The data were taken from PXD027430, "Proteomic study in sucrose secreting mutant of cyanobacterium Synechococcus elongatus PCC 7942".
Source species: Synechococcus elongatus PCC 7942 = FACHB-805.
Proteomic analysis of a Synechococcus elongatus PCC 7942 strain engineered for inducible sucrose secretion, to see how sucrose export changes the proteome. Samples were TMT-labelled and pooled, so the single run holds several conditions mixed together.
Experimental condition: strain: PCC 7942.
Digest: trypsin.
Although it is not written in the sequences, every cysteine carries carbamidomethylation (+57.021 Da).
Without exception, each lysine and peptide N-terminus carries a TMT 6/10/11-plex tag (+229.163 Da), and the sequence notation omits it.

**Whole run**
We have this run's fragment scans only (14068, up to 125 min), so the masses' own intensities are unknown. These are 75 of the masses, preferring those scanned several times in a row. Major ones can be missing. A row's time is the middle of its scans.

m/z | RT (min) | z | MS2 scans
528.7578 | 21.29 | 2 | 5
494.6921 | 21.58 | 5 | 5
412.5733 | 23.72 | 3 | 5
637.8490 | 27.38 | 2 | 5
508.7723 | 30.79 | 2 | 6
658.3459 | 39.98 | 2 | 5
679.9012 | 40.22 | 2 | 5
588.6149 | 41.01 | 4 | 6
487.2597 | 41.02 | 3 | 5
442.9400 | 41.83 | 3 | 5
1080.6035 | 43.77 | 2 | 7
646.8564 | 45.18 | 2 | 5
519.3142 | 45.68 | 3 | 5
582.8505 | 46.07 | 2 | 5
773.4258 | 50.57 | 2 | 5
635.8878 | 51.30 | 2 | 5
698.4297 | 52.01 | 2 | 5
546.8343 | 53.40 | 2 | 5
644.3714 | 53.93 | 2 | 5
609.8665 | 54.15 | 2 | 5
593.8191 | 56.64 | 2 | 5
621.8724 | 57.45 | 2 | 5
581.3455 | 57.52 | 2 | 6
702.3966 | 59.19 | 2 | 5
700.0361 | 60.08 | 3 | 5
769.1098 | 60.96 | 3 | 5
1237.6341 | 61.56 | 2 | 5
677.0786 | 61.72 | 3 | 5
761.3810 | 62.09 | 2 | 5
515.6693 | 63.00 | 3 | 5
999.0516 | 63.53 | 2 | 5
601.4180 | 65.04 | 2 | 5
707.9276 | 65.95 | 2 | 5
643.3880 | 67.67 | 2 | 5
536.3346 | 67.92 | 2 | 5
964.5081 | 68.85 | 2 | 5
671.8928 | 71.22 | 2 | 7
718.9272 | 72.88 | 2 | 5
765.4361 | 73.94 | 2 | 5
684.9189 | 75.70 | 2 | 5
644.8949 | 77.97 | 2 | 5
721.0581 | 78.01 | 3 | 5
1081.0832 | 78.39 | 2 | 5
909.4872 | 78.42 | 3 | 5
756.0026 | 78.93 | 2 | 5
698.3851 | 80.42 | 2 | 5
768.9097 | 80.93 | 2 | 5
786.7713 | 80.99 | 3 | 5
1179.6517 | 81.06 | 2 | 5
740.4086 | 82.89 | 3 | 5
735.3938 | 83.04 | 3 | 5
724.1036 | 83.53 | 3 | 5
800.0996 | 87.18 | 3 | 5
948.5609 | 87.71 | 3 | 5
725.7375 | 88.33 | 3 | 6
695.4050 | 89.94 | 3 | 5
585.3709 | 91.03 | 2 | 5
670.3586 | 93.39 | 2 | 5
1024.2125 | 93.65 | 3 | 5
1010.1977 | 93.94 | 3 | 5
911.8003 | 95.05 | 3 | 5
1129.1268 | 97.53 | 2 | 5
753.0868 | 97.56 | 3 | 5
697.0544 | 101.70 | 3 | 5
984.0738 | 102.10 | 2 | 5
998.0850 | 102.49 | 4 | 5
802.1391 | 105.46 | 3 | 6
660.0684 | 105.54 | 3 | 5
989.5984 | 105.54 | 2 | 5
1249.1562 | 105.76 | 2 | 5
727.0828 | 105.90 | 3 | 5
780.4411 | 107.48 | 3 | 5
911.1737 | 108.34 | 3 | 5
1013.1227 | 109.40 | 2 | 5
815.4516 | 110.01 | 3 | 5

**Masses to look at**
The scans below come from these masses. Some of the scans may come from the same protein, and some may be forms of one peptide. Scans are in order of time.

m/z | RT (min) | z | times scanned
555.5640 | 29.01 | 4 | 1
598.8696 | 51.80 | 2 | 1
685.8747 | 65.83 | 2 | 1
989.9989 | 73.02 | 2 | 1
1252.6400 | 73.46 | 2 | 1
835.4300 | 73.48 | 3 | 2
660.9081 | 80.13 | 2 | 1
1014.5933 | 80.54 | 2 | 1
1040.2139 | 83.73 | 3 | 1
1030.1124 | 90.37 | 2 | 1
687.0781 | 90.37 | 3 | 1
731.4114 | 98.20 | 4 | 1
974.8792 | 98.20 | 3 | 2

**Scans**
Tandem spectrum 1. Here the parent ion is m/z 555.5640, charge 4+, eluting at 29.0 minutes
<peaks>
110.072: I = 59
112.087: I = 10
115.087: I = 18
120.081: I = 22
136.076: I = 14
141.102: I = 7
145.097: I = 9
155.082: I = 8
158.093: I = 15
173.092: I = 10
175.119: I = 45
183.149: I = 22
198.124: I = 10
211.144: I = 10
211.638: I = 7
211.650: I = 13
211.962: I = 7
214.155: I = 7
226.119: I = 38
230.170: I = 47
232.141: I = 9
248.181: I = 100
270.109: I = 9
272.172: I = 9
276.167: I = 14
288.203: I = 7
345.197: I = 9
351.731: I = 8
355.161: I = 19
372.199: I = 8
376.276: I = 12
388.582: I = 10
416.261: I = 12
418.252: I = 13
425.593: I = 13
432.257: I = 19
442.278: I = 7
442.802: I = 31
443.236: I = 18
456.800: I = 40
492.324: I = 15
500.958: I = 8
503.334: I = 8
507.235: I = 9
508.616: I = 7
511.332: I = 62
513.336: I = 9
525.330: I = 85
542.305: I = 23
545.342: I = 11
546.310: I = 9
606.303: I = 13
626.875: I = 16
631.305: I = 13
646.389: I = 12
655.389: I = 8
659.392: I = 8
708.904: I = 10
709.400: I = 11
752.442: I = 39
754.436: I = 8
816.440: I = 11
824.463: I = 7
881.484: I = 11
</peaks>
Assignment: DKPLHPQEPIVAGM[+15.9949]GR (confidence 0.99)
Source protein: 2-isopropylmalate synthase (leuA, Q31NC9)
Matched peaks:
ion	m/z
imm H	110.07
imm R-NH3	112.09
y1-NH3	158.09
y1	175.12
whole tag	230.17
y2	232.14
b1	345.20
b2 2+	351.73
int. PQE	355.16
y4-CH4SO	372.20
b7 3+	425.59
y5-CH4SO	443.24
b4 2+	456.80
b9 3+	500.96
y5	507.24
b5 2+	525.33
y6-CH4SO	542.31
y6	606.30
y7-CH4SO	655.39
y8-CH4SO	752.44
y8	816.44
y9-CH4SO	881.48

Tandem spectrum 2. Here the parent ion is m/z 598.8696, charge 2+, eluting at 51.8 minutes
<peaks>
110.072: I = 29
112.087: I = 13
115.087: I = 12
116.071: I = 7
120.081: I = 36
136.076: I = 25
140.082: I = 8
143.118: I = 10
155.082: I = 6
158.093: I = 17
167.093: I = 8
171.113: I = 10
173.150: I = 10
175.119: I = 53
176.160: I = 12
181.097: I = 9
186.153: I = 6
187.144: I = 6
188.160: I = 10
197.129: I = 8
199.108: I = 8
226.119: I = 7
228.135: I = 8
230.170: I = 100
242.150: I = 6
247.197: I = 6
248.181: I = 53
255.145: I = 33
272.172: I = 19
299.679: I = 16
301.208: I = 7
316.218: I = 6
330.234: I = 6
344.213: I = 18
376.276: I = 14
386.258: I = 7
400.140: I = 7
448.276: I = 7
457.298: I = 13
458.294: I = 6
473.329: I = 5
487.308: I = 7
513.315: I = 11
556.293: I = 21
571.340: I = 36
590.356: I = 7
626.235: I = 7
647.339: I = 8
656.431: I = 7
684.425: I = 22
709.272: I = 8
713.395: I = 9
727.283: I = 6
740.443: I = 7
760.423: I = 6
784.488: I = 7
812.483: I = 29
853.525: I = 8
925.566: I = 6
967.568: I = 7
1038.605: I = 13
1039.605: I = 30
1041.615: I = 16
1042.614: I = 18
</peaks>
Assignment: NLNLQLPR (confidence 0.99)
Source protein: C-type lysozyme inhibitor domain-containing protein (Synpcc7942_2095, Q31LE4)
Matched peaks:
ion	m/z
imm R-NH3	112.09
y1-NH3	158.09
y1	175.12
whole tag	230.17
y2-NH3	255.15
y2	272.17
a1	316.22
b1	344.21
b2	457.30
y4	513.32
b3	571.34
precursor-NH3 2+	590.36
a4	656.43
b4	684.43
y6	740.44
a5	784.49
b5	812.48
y7	853.53
b6	925.57

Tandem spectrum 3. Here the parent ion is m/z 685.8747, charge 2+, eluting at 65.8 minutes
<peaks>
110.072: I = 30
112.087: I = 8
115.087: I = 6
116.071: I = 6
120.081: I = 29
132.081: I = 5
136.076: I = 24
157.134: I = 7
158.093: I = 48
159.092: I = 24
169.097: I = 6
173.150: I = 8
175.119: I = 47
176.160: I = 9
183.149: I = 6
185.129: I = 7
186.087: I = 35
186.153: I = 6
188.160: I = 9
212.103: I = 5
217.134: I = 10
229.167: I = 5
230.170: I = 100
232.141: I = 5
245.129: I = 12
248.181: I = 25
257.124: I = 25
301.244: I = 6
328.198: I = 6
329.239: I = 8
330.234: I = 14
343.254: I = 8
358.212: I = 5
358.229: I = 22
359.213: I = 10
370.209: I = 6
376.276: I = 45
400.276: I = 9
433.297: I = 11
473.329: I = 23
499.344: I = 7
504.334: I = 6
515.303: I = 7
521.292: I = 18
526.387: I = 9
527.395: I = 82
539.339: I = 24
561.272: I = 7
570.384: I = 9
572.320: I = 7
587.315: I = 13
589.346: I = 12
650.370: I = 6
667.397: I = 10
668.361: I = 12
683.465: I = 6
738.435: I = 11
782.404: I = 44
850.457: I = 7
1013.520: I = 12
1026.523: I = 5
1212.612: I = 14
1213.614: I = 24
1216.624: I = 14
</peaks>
Assignment: QYFNPFLGR (confidence 0.99)
Source protein: 2-isopropylmalate synthase (leuA, Q31NC9)
Matched peaks:
ion	m/z
imm R-NH3	112.09
imm F	120.08
imm Y	136.08
y1-NH3	158.09
y1	175.12
whole tag	230.17
y2	232.14
y3-NH3	328.20
a1	330.23
int. PFL	358.21
b1	358.23
b2	521.29
y5-NH3	572.32
y5	589.35
b3	668.36
b4	782.40
y7	850.46
y8	1013.52
b6	1026.52
Probable second peptide in the scan: VAVAILAAGK, charge 2, m/z 685.96; its peaks: y1 376.28, b2 400.28, y2 433.30, b3 499.34, y3 504.33, b4 570.38, b5 683.47

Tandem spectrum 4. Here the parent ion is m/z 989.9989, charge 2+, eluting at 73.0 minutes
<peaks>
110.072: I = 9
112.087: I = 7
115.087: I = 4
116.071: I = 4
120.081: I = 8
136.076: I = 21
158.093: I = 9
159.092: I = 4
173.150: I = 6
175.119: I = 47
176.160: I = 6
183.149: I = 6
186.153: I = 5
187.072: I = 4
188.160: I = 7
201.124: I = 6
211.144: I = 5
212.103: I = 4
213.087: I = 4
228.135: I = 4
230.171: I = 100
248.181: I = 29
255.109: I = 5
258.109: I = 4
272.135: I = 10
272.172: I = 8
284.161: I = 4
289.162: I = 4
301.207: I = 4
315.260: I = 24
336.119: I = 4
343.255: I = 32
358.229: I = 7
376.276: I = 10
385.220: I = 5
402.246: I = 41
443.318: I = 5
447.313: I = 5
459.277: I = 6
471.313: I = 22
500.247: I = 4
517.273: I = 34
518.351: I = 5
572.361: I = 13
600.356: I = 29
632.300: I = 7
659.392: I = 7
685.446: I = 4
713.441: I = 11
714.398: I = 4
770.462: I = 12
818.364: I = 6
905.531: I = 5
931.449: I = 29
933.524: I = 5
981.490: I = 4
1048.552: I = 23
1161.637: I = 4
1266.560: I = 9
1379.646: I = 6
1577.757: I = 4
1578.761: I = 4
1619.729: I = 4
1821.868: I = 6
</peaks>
Assignment: LQELGYDLGEDDLNR (confidence 0.99)
Source protein: 2-isopropylmalate synthase (leuA, Q31NC9)
Matched peaks:
ion	m/z
imm R-NH3	112.09
imm Y	136.08
y1-NH3	158.09
y1	175.12
int. GE	187.07
int. LN	228.14
whole tag	230.17
int. QE	258.11
y2-NH3	272.14
y2	289.16
a1	315.26
int. GYD	336.12
b1	343.26
y3-NH3	385.22
y3	402.25
a2	443.32
b2	471.31
y4-NH3	500.25
y4	517.27
a3	572.36
b3	600.36
y5	632.30
a4	685.45
b4	713.44
b5	770.46
y7	818.36
a6	905.53
y8	931.45
b6	933.52
precursor-NH3 2+	981.49
b7	1048.55
b8	1161.64
y11	1266.56
y12	1379.65
b12	1577.76
b12 13C	1578.76
y14-NH3	1619.73

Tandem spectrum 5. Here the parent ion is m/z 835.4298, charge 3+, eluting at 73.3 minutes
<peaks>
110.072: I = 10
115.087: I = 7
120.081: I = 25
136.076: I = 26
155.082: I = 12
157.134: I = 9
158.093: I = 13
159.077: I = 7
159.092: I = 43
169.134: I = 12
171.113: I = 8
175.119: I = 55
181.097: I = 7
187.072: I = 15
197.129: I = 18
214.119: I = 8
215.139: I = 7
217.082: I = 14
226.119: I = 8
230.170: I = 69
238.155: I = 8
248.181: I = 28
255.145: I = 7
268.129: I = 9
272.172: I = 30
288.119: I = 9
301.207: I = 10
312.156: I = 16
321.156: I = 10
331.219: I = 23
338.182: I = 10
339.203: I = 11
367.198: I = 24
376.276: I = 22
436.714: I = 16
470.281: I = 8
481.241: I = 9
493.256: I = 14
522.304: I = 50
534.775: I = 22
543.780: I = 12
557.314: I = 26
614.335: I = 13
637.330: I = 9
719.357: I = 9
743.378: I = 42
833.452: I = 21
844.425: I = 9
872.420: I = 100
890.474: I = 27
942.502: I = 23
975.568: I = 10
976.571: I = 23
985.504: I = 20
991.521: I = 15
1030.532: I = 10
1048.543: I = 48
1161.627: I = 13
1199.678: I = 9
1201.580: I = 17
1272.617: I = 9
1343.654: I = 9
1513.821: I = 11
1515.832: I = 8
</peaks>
Assignment: TPEGEELTDAAIGTGPVDAIYR (confidence 0.99)
Source protein: 2-isopropylmalate synthase (leuA, Q31NC9)
Matched peaks:
ion	m/z
imm Y	136.08
int. GP	155.08
y1-NH3	158.09
int. GT	159.08
int. PV-CO	169.13
int. IG	171.11
y1	175.12
int. EG	187.07
int. PV	197.13
int. LT	215.14
int. TD	217.08
whole tag	230.17
int. TDA	288.12
int. PVD	312.16
y2-NH3	321.16
b1	331.22
y2	338.18
y4	522.30
b3	557.31
b4	614.34
y5	637.33
b5	743.38
y7	833.45
a6	844.43
b6	872.42
y8	890.47
b7	985.50
y9	991.52
y10-H2O	1030.53
y10	1048.54
y11	1161.63
b9	1201.58
b10	1272.62
b11	1343.65

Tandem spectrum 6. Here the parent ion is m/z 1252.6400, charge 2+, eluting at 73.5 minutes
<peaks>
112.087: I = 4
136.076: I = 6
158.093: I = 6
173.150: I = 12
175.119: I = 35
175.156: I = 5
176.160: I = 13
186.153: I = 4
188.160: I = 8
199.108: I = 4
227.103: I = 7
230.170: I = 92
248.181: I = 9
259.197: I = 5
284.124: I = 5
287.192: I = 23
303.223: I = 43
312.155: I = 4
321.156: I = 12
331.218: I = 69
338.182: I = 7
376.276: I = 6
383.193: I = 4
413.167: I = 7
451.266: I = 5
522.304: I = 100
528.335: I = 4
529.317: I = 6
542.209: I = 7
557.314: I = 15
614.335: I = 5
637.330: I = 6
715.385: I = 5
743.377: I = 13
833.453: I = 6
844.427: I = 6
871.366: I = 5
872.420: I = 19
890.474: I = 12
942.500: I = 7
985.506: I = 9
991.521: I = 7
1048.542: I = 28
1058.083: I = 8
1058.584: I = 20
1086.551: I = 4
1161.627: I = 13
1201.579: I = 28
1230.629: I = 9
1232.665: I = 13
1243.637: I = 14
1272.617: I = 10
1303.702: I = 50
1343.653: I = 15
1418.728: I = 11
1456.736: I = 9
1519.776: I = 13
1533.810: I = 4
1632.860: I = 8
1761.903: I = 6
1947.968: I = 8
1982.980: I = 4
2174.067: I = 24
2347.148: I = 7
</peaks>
The same neutral mass as scan 5, at another charge and at about the same time. Recurring here: that scan's y2, y4, y5, y7, y8, y9, y10 and y11.
Assignment: TPEGEELTDAAIGTGPVDAIYR (confidence 0.99)
Source protein: 2-isopropylmalate synthase (leuA, Q31NC9)
Matched peaks:
ion	m/z
imm R-NH3	112.09
imm Y	136.08
y1-NH3	158.09
y1	175.12
int. PE-CO	199.11
int. PE	227.10
whole tag	230.17
int. PEG	284.12
a1	303.22
int. PVD	312.16
y2-NH3	321.16
b1	331.22
y2	338.18
int. PVDA	383.19
int. PEGE	413.17
y3	451.27
y4	522.30
a3	529.32
int. PEGEE	542.21
b3	557.31
b4	614.34
y5	637.33
a5	715.39
b5	743.38
y7	833.45
a6	844.43
b6	872.42
y8	890.47
b7	985.51
y9	991.52
y10	1048.54
b8	1086.55
y11	1161.63
b9	1201.58
y12	1232.67
precursor-H2O 2+	1243.64
b10	1272.62
y13	1303.70
b11	1343.65
y14	1418.73
b12	1456.74
y15	1519.78
y16	1632.86
y17	1761.90
y19	1947.97
b18	1982.98
y21	2174.07

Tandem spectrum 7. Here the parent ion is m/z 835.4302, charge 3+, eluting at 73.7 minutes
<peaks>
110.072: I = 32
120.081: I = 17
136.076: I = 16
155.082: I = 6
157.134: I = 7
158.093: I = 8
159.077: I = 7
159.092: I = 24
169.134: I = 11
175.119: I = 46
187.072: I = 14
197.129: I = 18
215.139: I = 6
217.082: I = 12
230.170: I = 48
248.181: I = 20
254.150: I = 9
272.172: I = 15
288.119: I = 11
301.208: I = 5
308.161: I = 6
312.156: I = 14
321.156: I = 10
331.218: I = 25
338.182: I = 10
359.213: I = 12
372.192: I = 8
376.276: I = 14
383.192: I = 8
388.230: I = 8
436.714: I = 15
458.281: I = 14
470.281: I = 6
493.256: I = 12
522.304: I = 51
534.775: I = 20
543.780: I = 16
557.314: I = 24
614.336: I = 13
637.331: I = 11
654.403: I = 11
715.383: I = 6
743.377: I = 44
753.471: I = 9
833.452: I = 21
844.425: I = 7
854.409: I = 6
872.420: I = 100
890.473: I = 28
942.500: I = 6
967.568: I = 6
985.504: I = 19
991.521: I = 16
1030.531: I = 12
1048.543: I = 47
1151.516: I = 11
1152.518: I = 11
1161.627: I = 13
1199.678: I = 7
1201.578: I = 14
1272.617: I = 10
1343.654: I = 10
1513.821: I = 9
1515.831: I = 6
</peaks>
The same precursor as scan 5 and at about the same time. Shared peaks include scan 5's y2, y4, y5, y7, y8, y9, y10 and y11.
Assignment: TPEGEELTDAAIGTGPVDAIYR (confidence 0.99)
Source protein: 2-isopropylmalate synthase (leuA, Q31NC9)
Matched peaks:
ion	m/z
imm Y	136.08
int. GP	155.08
y1-NH3	158.09
int. GT	159.08
int. PV-CO	169.13
y1	175.12
int. EG	187.07
int. PV	197.13
int. LT	215.14
int. TD	217.08
whole tag	230.17
int. GPV	254.15
int. TDA	288.12
int. PVD	312.16
y2-NH3	321.16
b1	331.22
y2	338.18
int. PVDA	383.19
y4	522.30
b3	557.31
b4	614.34
y5	637.33
a5	715.38
b5	743.38
y7	833.45
a6	844.43
b6-H2O	854.41
b6	872.42
y8	890.47
b7	985.50
y9	991.52
y10-H2O	1030.53
y10	1048.54
y11	1161.63
b9	1201.58
b10	1272.62
b11	1343.65

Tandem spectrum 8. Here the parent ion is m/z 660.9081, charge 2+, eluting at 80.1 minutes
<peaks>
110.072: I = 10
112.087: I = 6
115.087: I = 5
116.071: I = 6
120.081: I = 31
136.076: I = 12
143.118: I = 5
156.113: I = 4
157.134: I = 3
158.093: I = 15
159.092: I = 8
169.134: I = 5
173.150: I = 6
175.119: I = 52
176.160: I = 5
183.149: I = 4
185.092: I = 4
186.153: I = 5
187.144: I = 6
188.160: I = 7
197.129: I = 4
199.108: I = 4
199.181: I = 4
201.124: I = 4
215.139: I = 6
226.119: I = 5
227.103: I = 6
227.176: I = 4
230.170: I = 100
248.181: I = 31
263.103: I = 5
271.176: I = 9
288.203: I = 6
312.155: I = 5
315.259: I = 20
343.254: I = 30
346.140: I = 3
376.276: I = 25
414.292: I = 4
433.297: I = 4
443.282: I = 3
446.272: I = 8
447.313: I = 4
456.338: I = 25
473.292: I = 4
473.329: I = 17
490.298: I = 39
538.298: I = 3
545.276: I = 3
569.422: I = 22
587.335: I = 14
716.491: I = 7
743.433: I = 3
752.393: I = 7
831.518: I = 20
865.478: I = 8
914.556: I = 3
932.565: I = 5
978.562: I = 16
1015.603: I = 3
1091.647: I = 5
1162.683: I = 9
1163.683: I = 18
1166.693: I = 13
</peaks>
Assignment: ILIFDTTLR (confidence 0.99)
Source protein: 2-isopropylmalate synthase (leuA, Q31NC9)
Matched peaks:
ion	m/z
imm R-NH3	112.09
imm F	120.08
y1-NH3	158.09
y1	175.12
int. TL-CO	187.14
int. TL-H2O	197.13
int. LI-CO	199.18
int. TL	215.14
int. LI	227.18
whole tag	230.17
int. FD	263.10
y2-NH3	271.18
y2	288.20
a1	315.26
b1	343.25
b2	456.34
y4	490.30
b3	569.42
b4	716.49
y6	752.39
b5	831.52
y7	865.48
b6-H2O	914.56
b6	932.57
y8	978.56
b7-H2O	1015.60

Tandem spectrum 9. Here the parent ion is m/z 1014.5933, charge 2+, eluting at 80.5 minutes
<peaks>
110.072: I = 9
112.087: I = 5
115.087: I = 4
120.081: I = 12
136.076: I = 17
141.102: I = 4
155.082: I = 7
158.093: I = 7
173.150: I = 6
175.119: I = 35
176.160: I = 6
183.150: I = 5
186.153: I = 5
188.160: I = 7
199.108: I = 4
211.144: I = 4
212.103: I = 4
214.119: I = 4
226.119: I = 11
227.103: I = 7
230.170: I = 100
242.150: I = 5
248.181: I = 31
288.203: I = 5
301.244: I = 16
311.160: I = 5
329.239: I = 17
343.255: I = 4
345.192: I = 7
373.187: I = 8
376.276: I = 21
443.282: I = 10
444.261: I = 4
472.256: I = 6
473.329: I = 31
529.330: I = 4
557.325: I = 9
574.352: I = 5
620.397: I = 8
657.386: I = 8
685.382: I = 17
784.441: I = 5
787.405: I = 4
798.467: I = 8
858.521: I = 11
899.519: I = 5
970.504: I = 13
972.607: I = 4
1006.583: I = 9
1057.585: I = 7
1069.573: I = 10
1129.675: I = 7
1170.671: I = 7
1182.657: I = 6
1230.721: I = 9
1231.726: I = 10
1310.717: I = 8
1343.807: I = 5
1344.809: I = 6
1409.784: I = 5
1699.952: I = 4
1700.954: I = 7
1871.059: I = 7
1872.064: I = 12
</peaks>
Assignment: VNNQLTGTLPGAFVVLR (confidence 0.99)
Source protein: C-type lysozyme inhibitor domain-containing protein (Synpcc7942_2095, Q31LE4)
Matched peaks:
ion	m/z
imm R-NH3	112.09
imm F	120.08
y1-NH3	158.09
y1	175.12
int. PGA	226.12
whole tag	230.17
y2	288.20
a1	301.24
b1	329.24
int. PGAF	373.19
b2	443.28
int. PGAFV	472.26
a3	529.33
b3	557.33
a4	657.39
b4	685.38
b5	798.47
y8	858.52
b6	899.52
b8	1057.59
y11	1129.68
b9	1170.67
y12	1230.72
y12 13C	1231.73
y13	1343.81
y13 13C	1344.81
y16	1699.95
y16 13C	1700.95

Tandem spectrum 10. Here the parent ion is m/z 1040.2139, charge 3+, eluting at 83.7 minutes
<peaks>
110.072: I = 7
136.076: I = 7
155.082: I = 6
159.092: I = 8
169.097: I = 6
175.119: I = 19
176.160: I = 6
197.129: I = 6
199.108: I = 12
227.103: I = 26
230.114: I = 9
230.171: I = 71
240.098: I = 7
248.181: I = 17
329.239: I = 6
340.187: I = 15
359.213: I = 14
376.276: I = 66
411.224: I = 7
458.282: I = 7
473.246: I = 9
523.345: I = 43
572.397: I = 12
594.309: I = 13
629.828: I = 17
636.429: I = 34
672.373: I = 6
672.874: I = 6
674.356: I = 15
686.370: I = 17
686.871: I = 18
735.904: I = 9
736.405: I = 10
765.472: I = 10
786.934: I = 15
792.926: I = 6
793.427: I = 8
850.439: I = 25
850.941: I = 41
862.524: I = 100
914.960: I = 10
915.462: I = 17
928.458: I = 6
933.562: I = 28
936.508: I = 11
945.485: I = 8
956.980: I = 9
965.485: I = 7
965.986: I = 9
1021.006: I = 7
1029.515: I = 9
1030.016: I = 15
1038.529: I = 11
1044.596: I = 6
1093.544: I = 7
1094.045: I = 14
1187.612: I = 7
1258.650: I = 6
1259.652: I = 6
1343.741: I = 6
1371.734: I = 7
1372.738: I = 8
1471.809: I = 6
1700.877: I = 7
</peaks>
Assignment: EVTDRDLEAIVNDETQQAPELFK (confidence 0.99)
Source protein: 2-isopropylmalate synthase (leuA, Q31NC9)
Matched peaks:
ion	m/z
int. AP	169.10
int. PE-CO	199.11
int. PE	227.10
int. TQ	230.11
whole tag	230.17
int. PEL	340.19
b1	359.21
y1	376.28
int. APEL	411.22
b2	458.28
b6 2+	473.25
y2	523.35
b8 2+	594.31
b9 2+	629.83
y3	636.43
b4	674.36
b10 2+	686.37
b10 2+ 13C	686.87
b11 2+	735.90
b11 2+ 13C	736.41
y4	765.47
b12 2+	792.93
b12 2+ 13C	793.43
b13 2+	850.44
b13 2+ 13C	850.94
y5	862.52
b14 2+	914.96
b14 2+ 13C	915.46
b6-NH3	928.46
y6	933.56
b6	945.49
b15-NH3 2+	956.98
b15 2+	965.49
b15 2+ 13C	965.99
b16-NH3 2+	1021.01
b16 2+	1029.52
b16 2+ 13C	1030.02
y7-NH3	1044.60
b17 2+	1093.54
b17 2+ 13C	1094.05
b8	1187.61
b9	1258.65
b9 13C	1259.65
a10	1343.74
b10	1371.73
b10 13C	1372.74

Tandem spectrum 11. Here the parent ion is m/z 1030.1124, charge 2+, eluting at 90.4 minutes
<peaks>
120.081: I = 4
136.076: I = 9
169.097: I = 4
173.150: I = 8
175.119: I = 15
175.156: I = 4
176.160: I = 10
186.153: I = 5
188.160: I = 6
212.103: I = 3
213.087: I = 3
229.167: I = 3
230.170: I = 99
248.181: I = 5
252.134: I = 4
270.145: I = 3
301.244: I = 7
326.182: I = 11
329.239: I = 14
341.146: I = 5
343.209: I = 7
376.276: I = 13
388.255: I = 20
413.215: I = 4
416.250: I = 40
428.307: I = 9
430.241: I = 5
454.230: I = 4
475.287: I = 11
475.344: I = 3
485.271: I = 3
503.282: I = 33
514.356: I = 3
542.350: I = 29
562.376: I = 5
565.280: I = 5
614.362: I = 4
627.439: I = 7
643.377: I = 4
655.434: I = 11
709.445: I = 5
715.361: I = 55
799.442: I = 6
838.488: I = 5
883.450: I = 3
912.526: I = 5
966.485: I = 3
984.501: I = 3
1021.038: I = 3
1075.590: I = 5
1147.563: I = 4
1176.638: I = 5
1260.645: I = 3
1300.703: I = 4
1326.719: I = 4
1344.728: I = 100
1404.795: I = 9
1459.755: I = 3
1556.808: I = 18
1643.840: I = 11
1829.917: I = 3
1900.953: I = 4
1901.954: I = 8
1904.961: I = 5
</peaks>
Assignment: VVNIPNELIEFSVK (confidence 0.99)
Source protein: 2-isopropylmalate synthase (leuA, Q31NC9)
Matched peaks:
ion	m/z
imm F	120.08
whole tag	230.17
a1	301.24
b1	329.24
y1	376.28
b2	428.31
y2	475.34
a3	514.36
b3	542.35
y3	562.38
a4	627.44
b4	655.43
y4	709.45
y5	838.49
y10	1404.80
Probable second peptide in the scan: WSPDPATYIANALSPAR, charge 2, m/z 1030.04; its peaks: y1 175.12, y3 343.21, y4 430.24, b2 503.28, y6 614.36, b4 715.36, y8 799.44, b6 883.45, y9 912.53, b7 984.50, y10 1075.59, b8 1147.56, y11 1176.64, b9 1260.65, y13 1344.73, y14 1459.76, y15 1556.81, y16 1643.84

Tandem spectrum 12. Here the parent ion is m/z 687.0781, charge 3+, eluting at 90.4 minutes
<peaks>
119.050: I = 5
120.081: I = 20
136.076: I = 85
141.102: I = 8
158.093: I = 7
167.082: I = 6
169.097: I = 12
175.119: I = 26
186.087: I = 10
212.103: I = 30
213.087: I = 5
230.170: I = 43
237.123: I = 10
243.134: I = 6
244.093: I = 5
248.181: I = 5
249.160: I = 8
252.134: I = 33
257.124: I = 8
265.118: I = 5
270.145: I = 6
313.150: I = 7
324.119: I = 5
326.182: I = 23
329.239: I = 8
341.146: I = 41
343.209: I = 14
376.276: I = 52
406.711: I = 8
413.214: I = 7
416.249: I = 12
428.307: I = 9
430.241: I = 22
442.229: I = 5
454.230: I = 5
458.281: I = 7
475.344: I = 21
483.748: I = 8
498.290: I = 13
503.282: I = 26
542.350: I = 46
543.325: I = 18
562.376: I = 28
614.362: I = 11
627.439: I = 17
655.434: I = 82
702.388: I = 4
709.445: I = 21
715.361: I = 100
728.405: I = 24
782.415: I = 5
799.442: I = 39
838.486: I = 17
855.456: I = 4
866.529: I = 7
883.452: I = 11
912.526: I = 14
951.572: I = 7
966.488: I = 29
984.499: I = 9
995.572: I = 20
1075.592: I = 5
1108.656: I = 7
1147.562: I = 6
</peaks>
Same neutral mass as scan 11, at another charge and at about the same time. Recurring here: that scan's b2, b3, b4, y1, y2, y3, y4 and y5.
Assignment: VVNIPNELIEFSVK (confidence 0.99)
Source protein: 2-isopropylmalate synthase (leuA, Q31NC9)
Matched peaks:
ion	m/z
imm F	120.08
whole tag	230.17
b1	329.24
int. PNE	341.15
y1	376.28
b2	428.31
int. IPNE	454.23
y2	475.34
b3	542.35
y3	562.38
a4	627.44
b4	655.43
y4	709.45
y5	838.49
b6	866.53
y6	951.57
b7	995.57
b8	1108.66
Probable second peptide in the scan: WSPDPATYIANALSPAR, charge 3, m/z 687.03; its peaks: y1 175.12, y3 343.21, y4 430.24, b2 503.28, y5 543.33, y6 614.36, b4 715.36, y7 728.41, y8 799.44, b6 883.45, y9 912.53, b7 984.50, y10 1075.59, b8 1147.56

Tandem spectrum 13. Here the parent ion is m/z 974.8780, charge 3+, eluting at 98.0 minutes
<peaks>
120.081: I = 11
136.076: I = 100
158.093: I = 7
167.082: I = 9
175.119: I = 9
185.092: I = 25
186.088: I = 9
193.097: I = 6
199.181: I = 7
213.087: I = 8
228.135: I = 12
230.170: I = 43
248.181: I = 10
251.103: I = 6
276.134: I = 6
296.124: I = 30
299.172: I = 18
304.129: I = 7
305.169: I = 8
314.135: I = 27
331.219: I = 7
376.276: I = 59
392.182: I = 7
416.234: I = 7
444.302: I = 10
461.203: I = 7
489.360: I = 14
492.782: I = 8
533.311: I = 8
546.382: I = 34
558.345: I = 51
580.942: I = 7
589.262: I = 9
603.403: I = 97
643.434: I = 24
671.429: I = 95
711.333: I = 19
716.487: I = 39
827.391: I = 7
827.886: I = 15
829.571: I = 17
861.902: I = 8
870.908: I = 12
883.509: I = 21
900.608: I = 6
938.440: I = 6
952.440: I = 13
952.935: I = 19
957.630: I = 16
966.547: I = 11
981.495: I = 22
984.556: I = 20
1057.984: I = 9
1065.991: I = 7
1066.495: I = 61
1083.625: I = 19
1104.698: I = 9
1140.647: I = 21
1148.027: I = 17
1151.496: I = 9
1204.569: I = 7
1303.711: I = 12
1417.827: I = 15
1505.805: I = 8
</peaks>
Assignment: TINIPDTVGYTTPSEFGALIGGIK (confidence 0.99)
Source protein: 2-isopropylmalate synthase (leuA, Q31NC9)
Matched peaks:
ion	m/z
imm F	120.08
imm Y	136.08
int. PS-H2O	167.08
int. PS	185.09
int. PD	213.09
int. IN	228.14
whole tag	230.17
int. FGA	276.13
int. PDT-H2O	296.12
int. PDT	314.14
b1	331.22
y1	376.28
b2	444.30
int. PSEF	461.20
y2	489.36
y3	546.38
b3	558.35
int. PSEFGA	589.26
y4	603.40
a4	643.43
b4	671.43
y5	716.49
y6	829.57
b6	883.51
y7	900.61
y8	957.63
b7-H2O	966.55
b7	984.56
b8	1083.63
y9	1104.70
b9	1140.65
b10	1303.71
y12	1417.83
b12	1505.81

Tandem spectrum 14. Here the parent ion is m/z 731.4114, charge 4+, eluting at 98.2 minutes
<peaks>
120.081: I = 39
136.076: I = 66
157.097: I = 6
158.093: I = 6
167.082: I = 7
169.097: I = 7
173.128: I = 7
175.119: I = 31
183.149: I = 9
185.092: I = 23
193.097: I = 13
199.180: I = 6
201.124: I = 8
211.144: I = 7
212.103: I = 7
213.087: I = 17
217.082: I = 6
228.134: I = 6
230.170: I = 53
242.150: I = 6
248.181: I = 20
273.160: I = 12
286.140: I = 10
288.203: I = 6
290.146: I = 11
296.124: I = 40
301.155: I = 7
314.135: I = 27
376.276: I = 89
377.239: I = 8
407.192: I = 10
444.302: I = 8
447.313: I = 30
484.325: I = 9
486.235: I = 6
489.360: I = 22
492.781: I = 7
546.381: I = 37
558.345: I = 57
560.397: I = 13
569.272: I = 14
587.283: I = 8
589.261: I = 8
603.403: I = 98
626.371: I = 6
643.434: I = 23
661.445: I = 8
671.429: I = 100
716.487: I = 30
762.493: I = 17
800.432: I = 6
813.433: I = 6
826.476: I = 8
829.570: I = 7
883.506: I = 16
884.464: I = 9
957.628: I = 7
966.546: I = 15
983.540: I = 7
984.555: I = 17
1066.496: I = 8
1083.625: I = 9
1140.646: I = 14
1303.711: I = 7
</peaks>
The same neutral mass as scan 13, in a different charge state and at about the same time. Shared peaks include scan 13's b10, y1, y2, y3, y4, y5, y6 and y8.
Assignment: TINIPDTVGYTTPSEFGALIGGIK (confidence 0.99)
Source protein: 2-isopropylmalate synthase (leuA, Q31NC9)
Matched peaks:
ion	m/z
imm F	120.08
imm Y	136.08
int. VG	157.10
int. PS-H2O	167.08
int. TV-CO	173.13
int. IP-CO	183.15
int. PS	185.09
int. TV	201.12
int. IP	211.14
int. PD	213.09
int. DT	217.08
int. IN	228.13
whole tag	230.17
int. GAL	242.15
int. TPS	286.14
int. PDT-H2O	296.12
int. PDT	314.14
y1	376.28
b2	444.30
y2	489.36
y3	546.38
b3	558.35
int. PSEFGA	589.26
y4	603.40
a4	643.43
b4	671.43
y5	716.49
y6	829.57
b6	883.51
y8	957.63
b7-H2O	966.55
b7	984.56
b8	1083.63
b9	1140.65
b10	1303.71

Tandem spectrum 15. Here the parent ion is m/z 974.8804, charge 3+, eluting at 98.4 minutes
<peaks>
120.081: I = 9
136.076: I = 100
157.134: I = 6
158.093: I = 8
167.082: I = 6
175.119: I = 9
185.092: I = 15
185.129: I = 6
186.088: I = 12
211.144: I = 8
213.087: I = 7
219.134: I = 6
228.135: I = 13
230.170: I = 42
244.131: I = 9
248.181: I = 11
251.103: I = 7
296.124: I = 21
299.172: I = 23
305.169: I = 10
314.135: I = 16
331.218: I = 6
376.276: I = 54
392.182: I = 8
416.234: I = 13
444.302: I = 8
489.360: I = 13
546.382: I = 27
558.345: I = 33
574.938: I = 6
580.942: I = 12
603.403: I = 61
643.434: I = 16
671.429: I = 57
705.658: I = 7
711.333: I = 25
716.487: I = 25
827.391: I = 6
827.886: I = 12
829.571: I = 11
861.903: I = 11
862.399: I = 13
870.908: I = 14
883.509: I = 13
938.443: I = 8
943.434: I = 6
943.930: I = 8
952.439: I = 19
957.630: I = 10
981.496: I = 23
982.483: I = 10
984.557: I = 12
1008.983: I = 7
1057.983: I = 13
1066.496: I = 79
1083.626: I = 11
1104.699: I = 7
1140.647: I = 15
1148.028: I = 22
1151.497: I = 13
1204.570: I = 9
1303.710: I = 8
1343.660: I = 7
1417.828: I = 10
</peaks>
The same neutral mass as scan 14, at another charge and at about the same time. Recurring here: scan 14's b10, y1, y2, y3, y4, y5, y6 and y8.
Assignment: TINIPDTVGYTTPSEFGALIGGIK (confidence 0.99)
Source protein: 2-isopropylmalate synthase (leuA, Q31NC9)
Matched peaks:
ion	m/z
imm F	120.08
imm Y	136.08
int. AL-CO	157.13
int. PS-H2O	167.08
int. PS	185.09
int. AL	185.13
int. IP	211.14
int. PD	213.09
int. IN	228.14
whole tag	230.17
int. PDT-H2O	296.12
int. PDT	314.14
b1	331.22
y1	376.28
b2	444.30
y2	489.36
y3	546.38
b3	558.35
y4	603.40
a4	643.43
b4	671.43
y5	716.49
y6	829.57
b6	883.51
y8	957.63
b7	984.56
b8	1083.63
y9	1104.70
b9	1140.65
b10	1303.71
y12	1417.83

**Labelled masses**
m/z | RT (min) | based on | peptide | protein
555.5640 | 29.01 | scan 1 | DKPLHPQEPIVAGM[+15.9949]GR | leuA
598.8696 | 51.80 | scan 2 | NLNLQLPR | C-type lysozyme inhibitor domain-containing protein (Q31LE4)
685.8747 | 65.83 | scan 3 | QYFNPFLGR | leuA
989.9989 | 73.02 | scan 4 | LQELGYDLGEDDLNR | leuA
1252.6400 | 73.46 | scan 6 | TPEGEELTDAAIGTGPVDAIYR | leuA
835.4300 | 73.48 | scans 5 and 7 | TPEGEELTDAAIGTGPVDAIYR | leuA
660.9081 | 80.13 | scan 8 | ILIFDTTLR | leuA
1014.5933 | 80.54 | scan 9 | VNNQLTGTLPGAFVVLR | C-type lysozyme inhibitor domain-containing protein (Q31LE4)
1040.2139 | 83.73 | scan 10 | EVTDRDLEAIVNDETQQAPELFK | leuA
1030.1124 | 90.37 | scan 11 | VVNIPNELIEFSVK | leuA
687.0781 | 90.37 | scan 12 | VVNIPNELIEFSVK | leuA
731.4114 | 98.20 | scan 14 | TINIPDTVGYTTPSEFGALIGGIK | leuA
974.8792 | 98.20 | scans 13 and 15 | TINIPDTVGYTTPSEFGALIGGIK | leuA

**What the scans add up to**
- Scans 1, 3, 4, 5, 6, 7, 8, 10, 11, 12, 13, 14 and 15: 8 peptides of 2-isopropylmalate synthase (leuA, Q31NC9). These scans cover residues 10-18, 173-196, 261-269, 360-374, 388-410, 432-453, 458-471 and 525-540 of its 540 residues.
- Scans 2 and 9: 2 peptides of C-type lysozyme inhibitor domain-containing protein (Synpcc7942_2095, Q31LE4). These scans cover residues 56-72 and 75-82 of its 127 residues.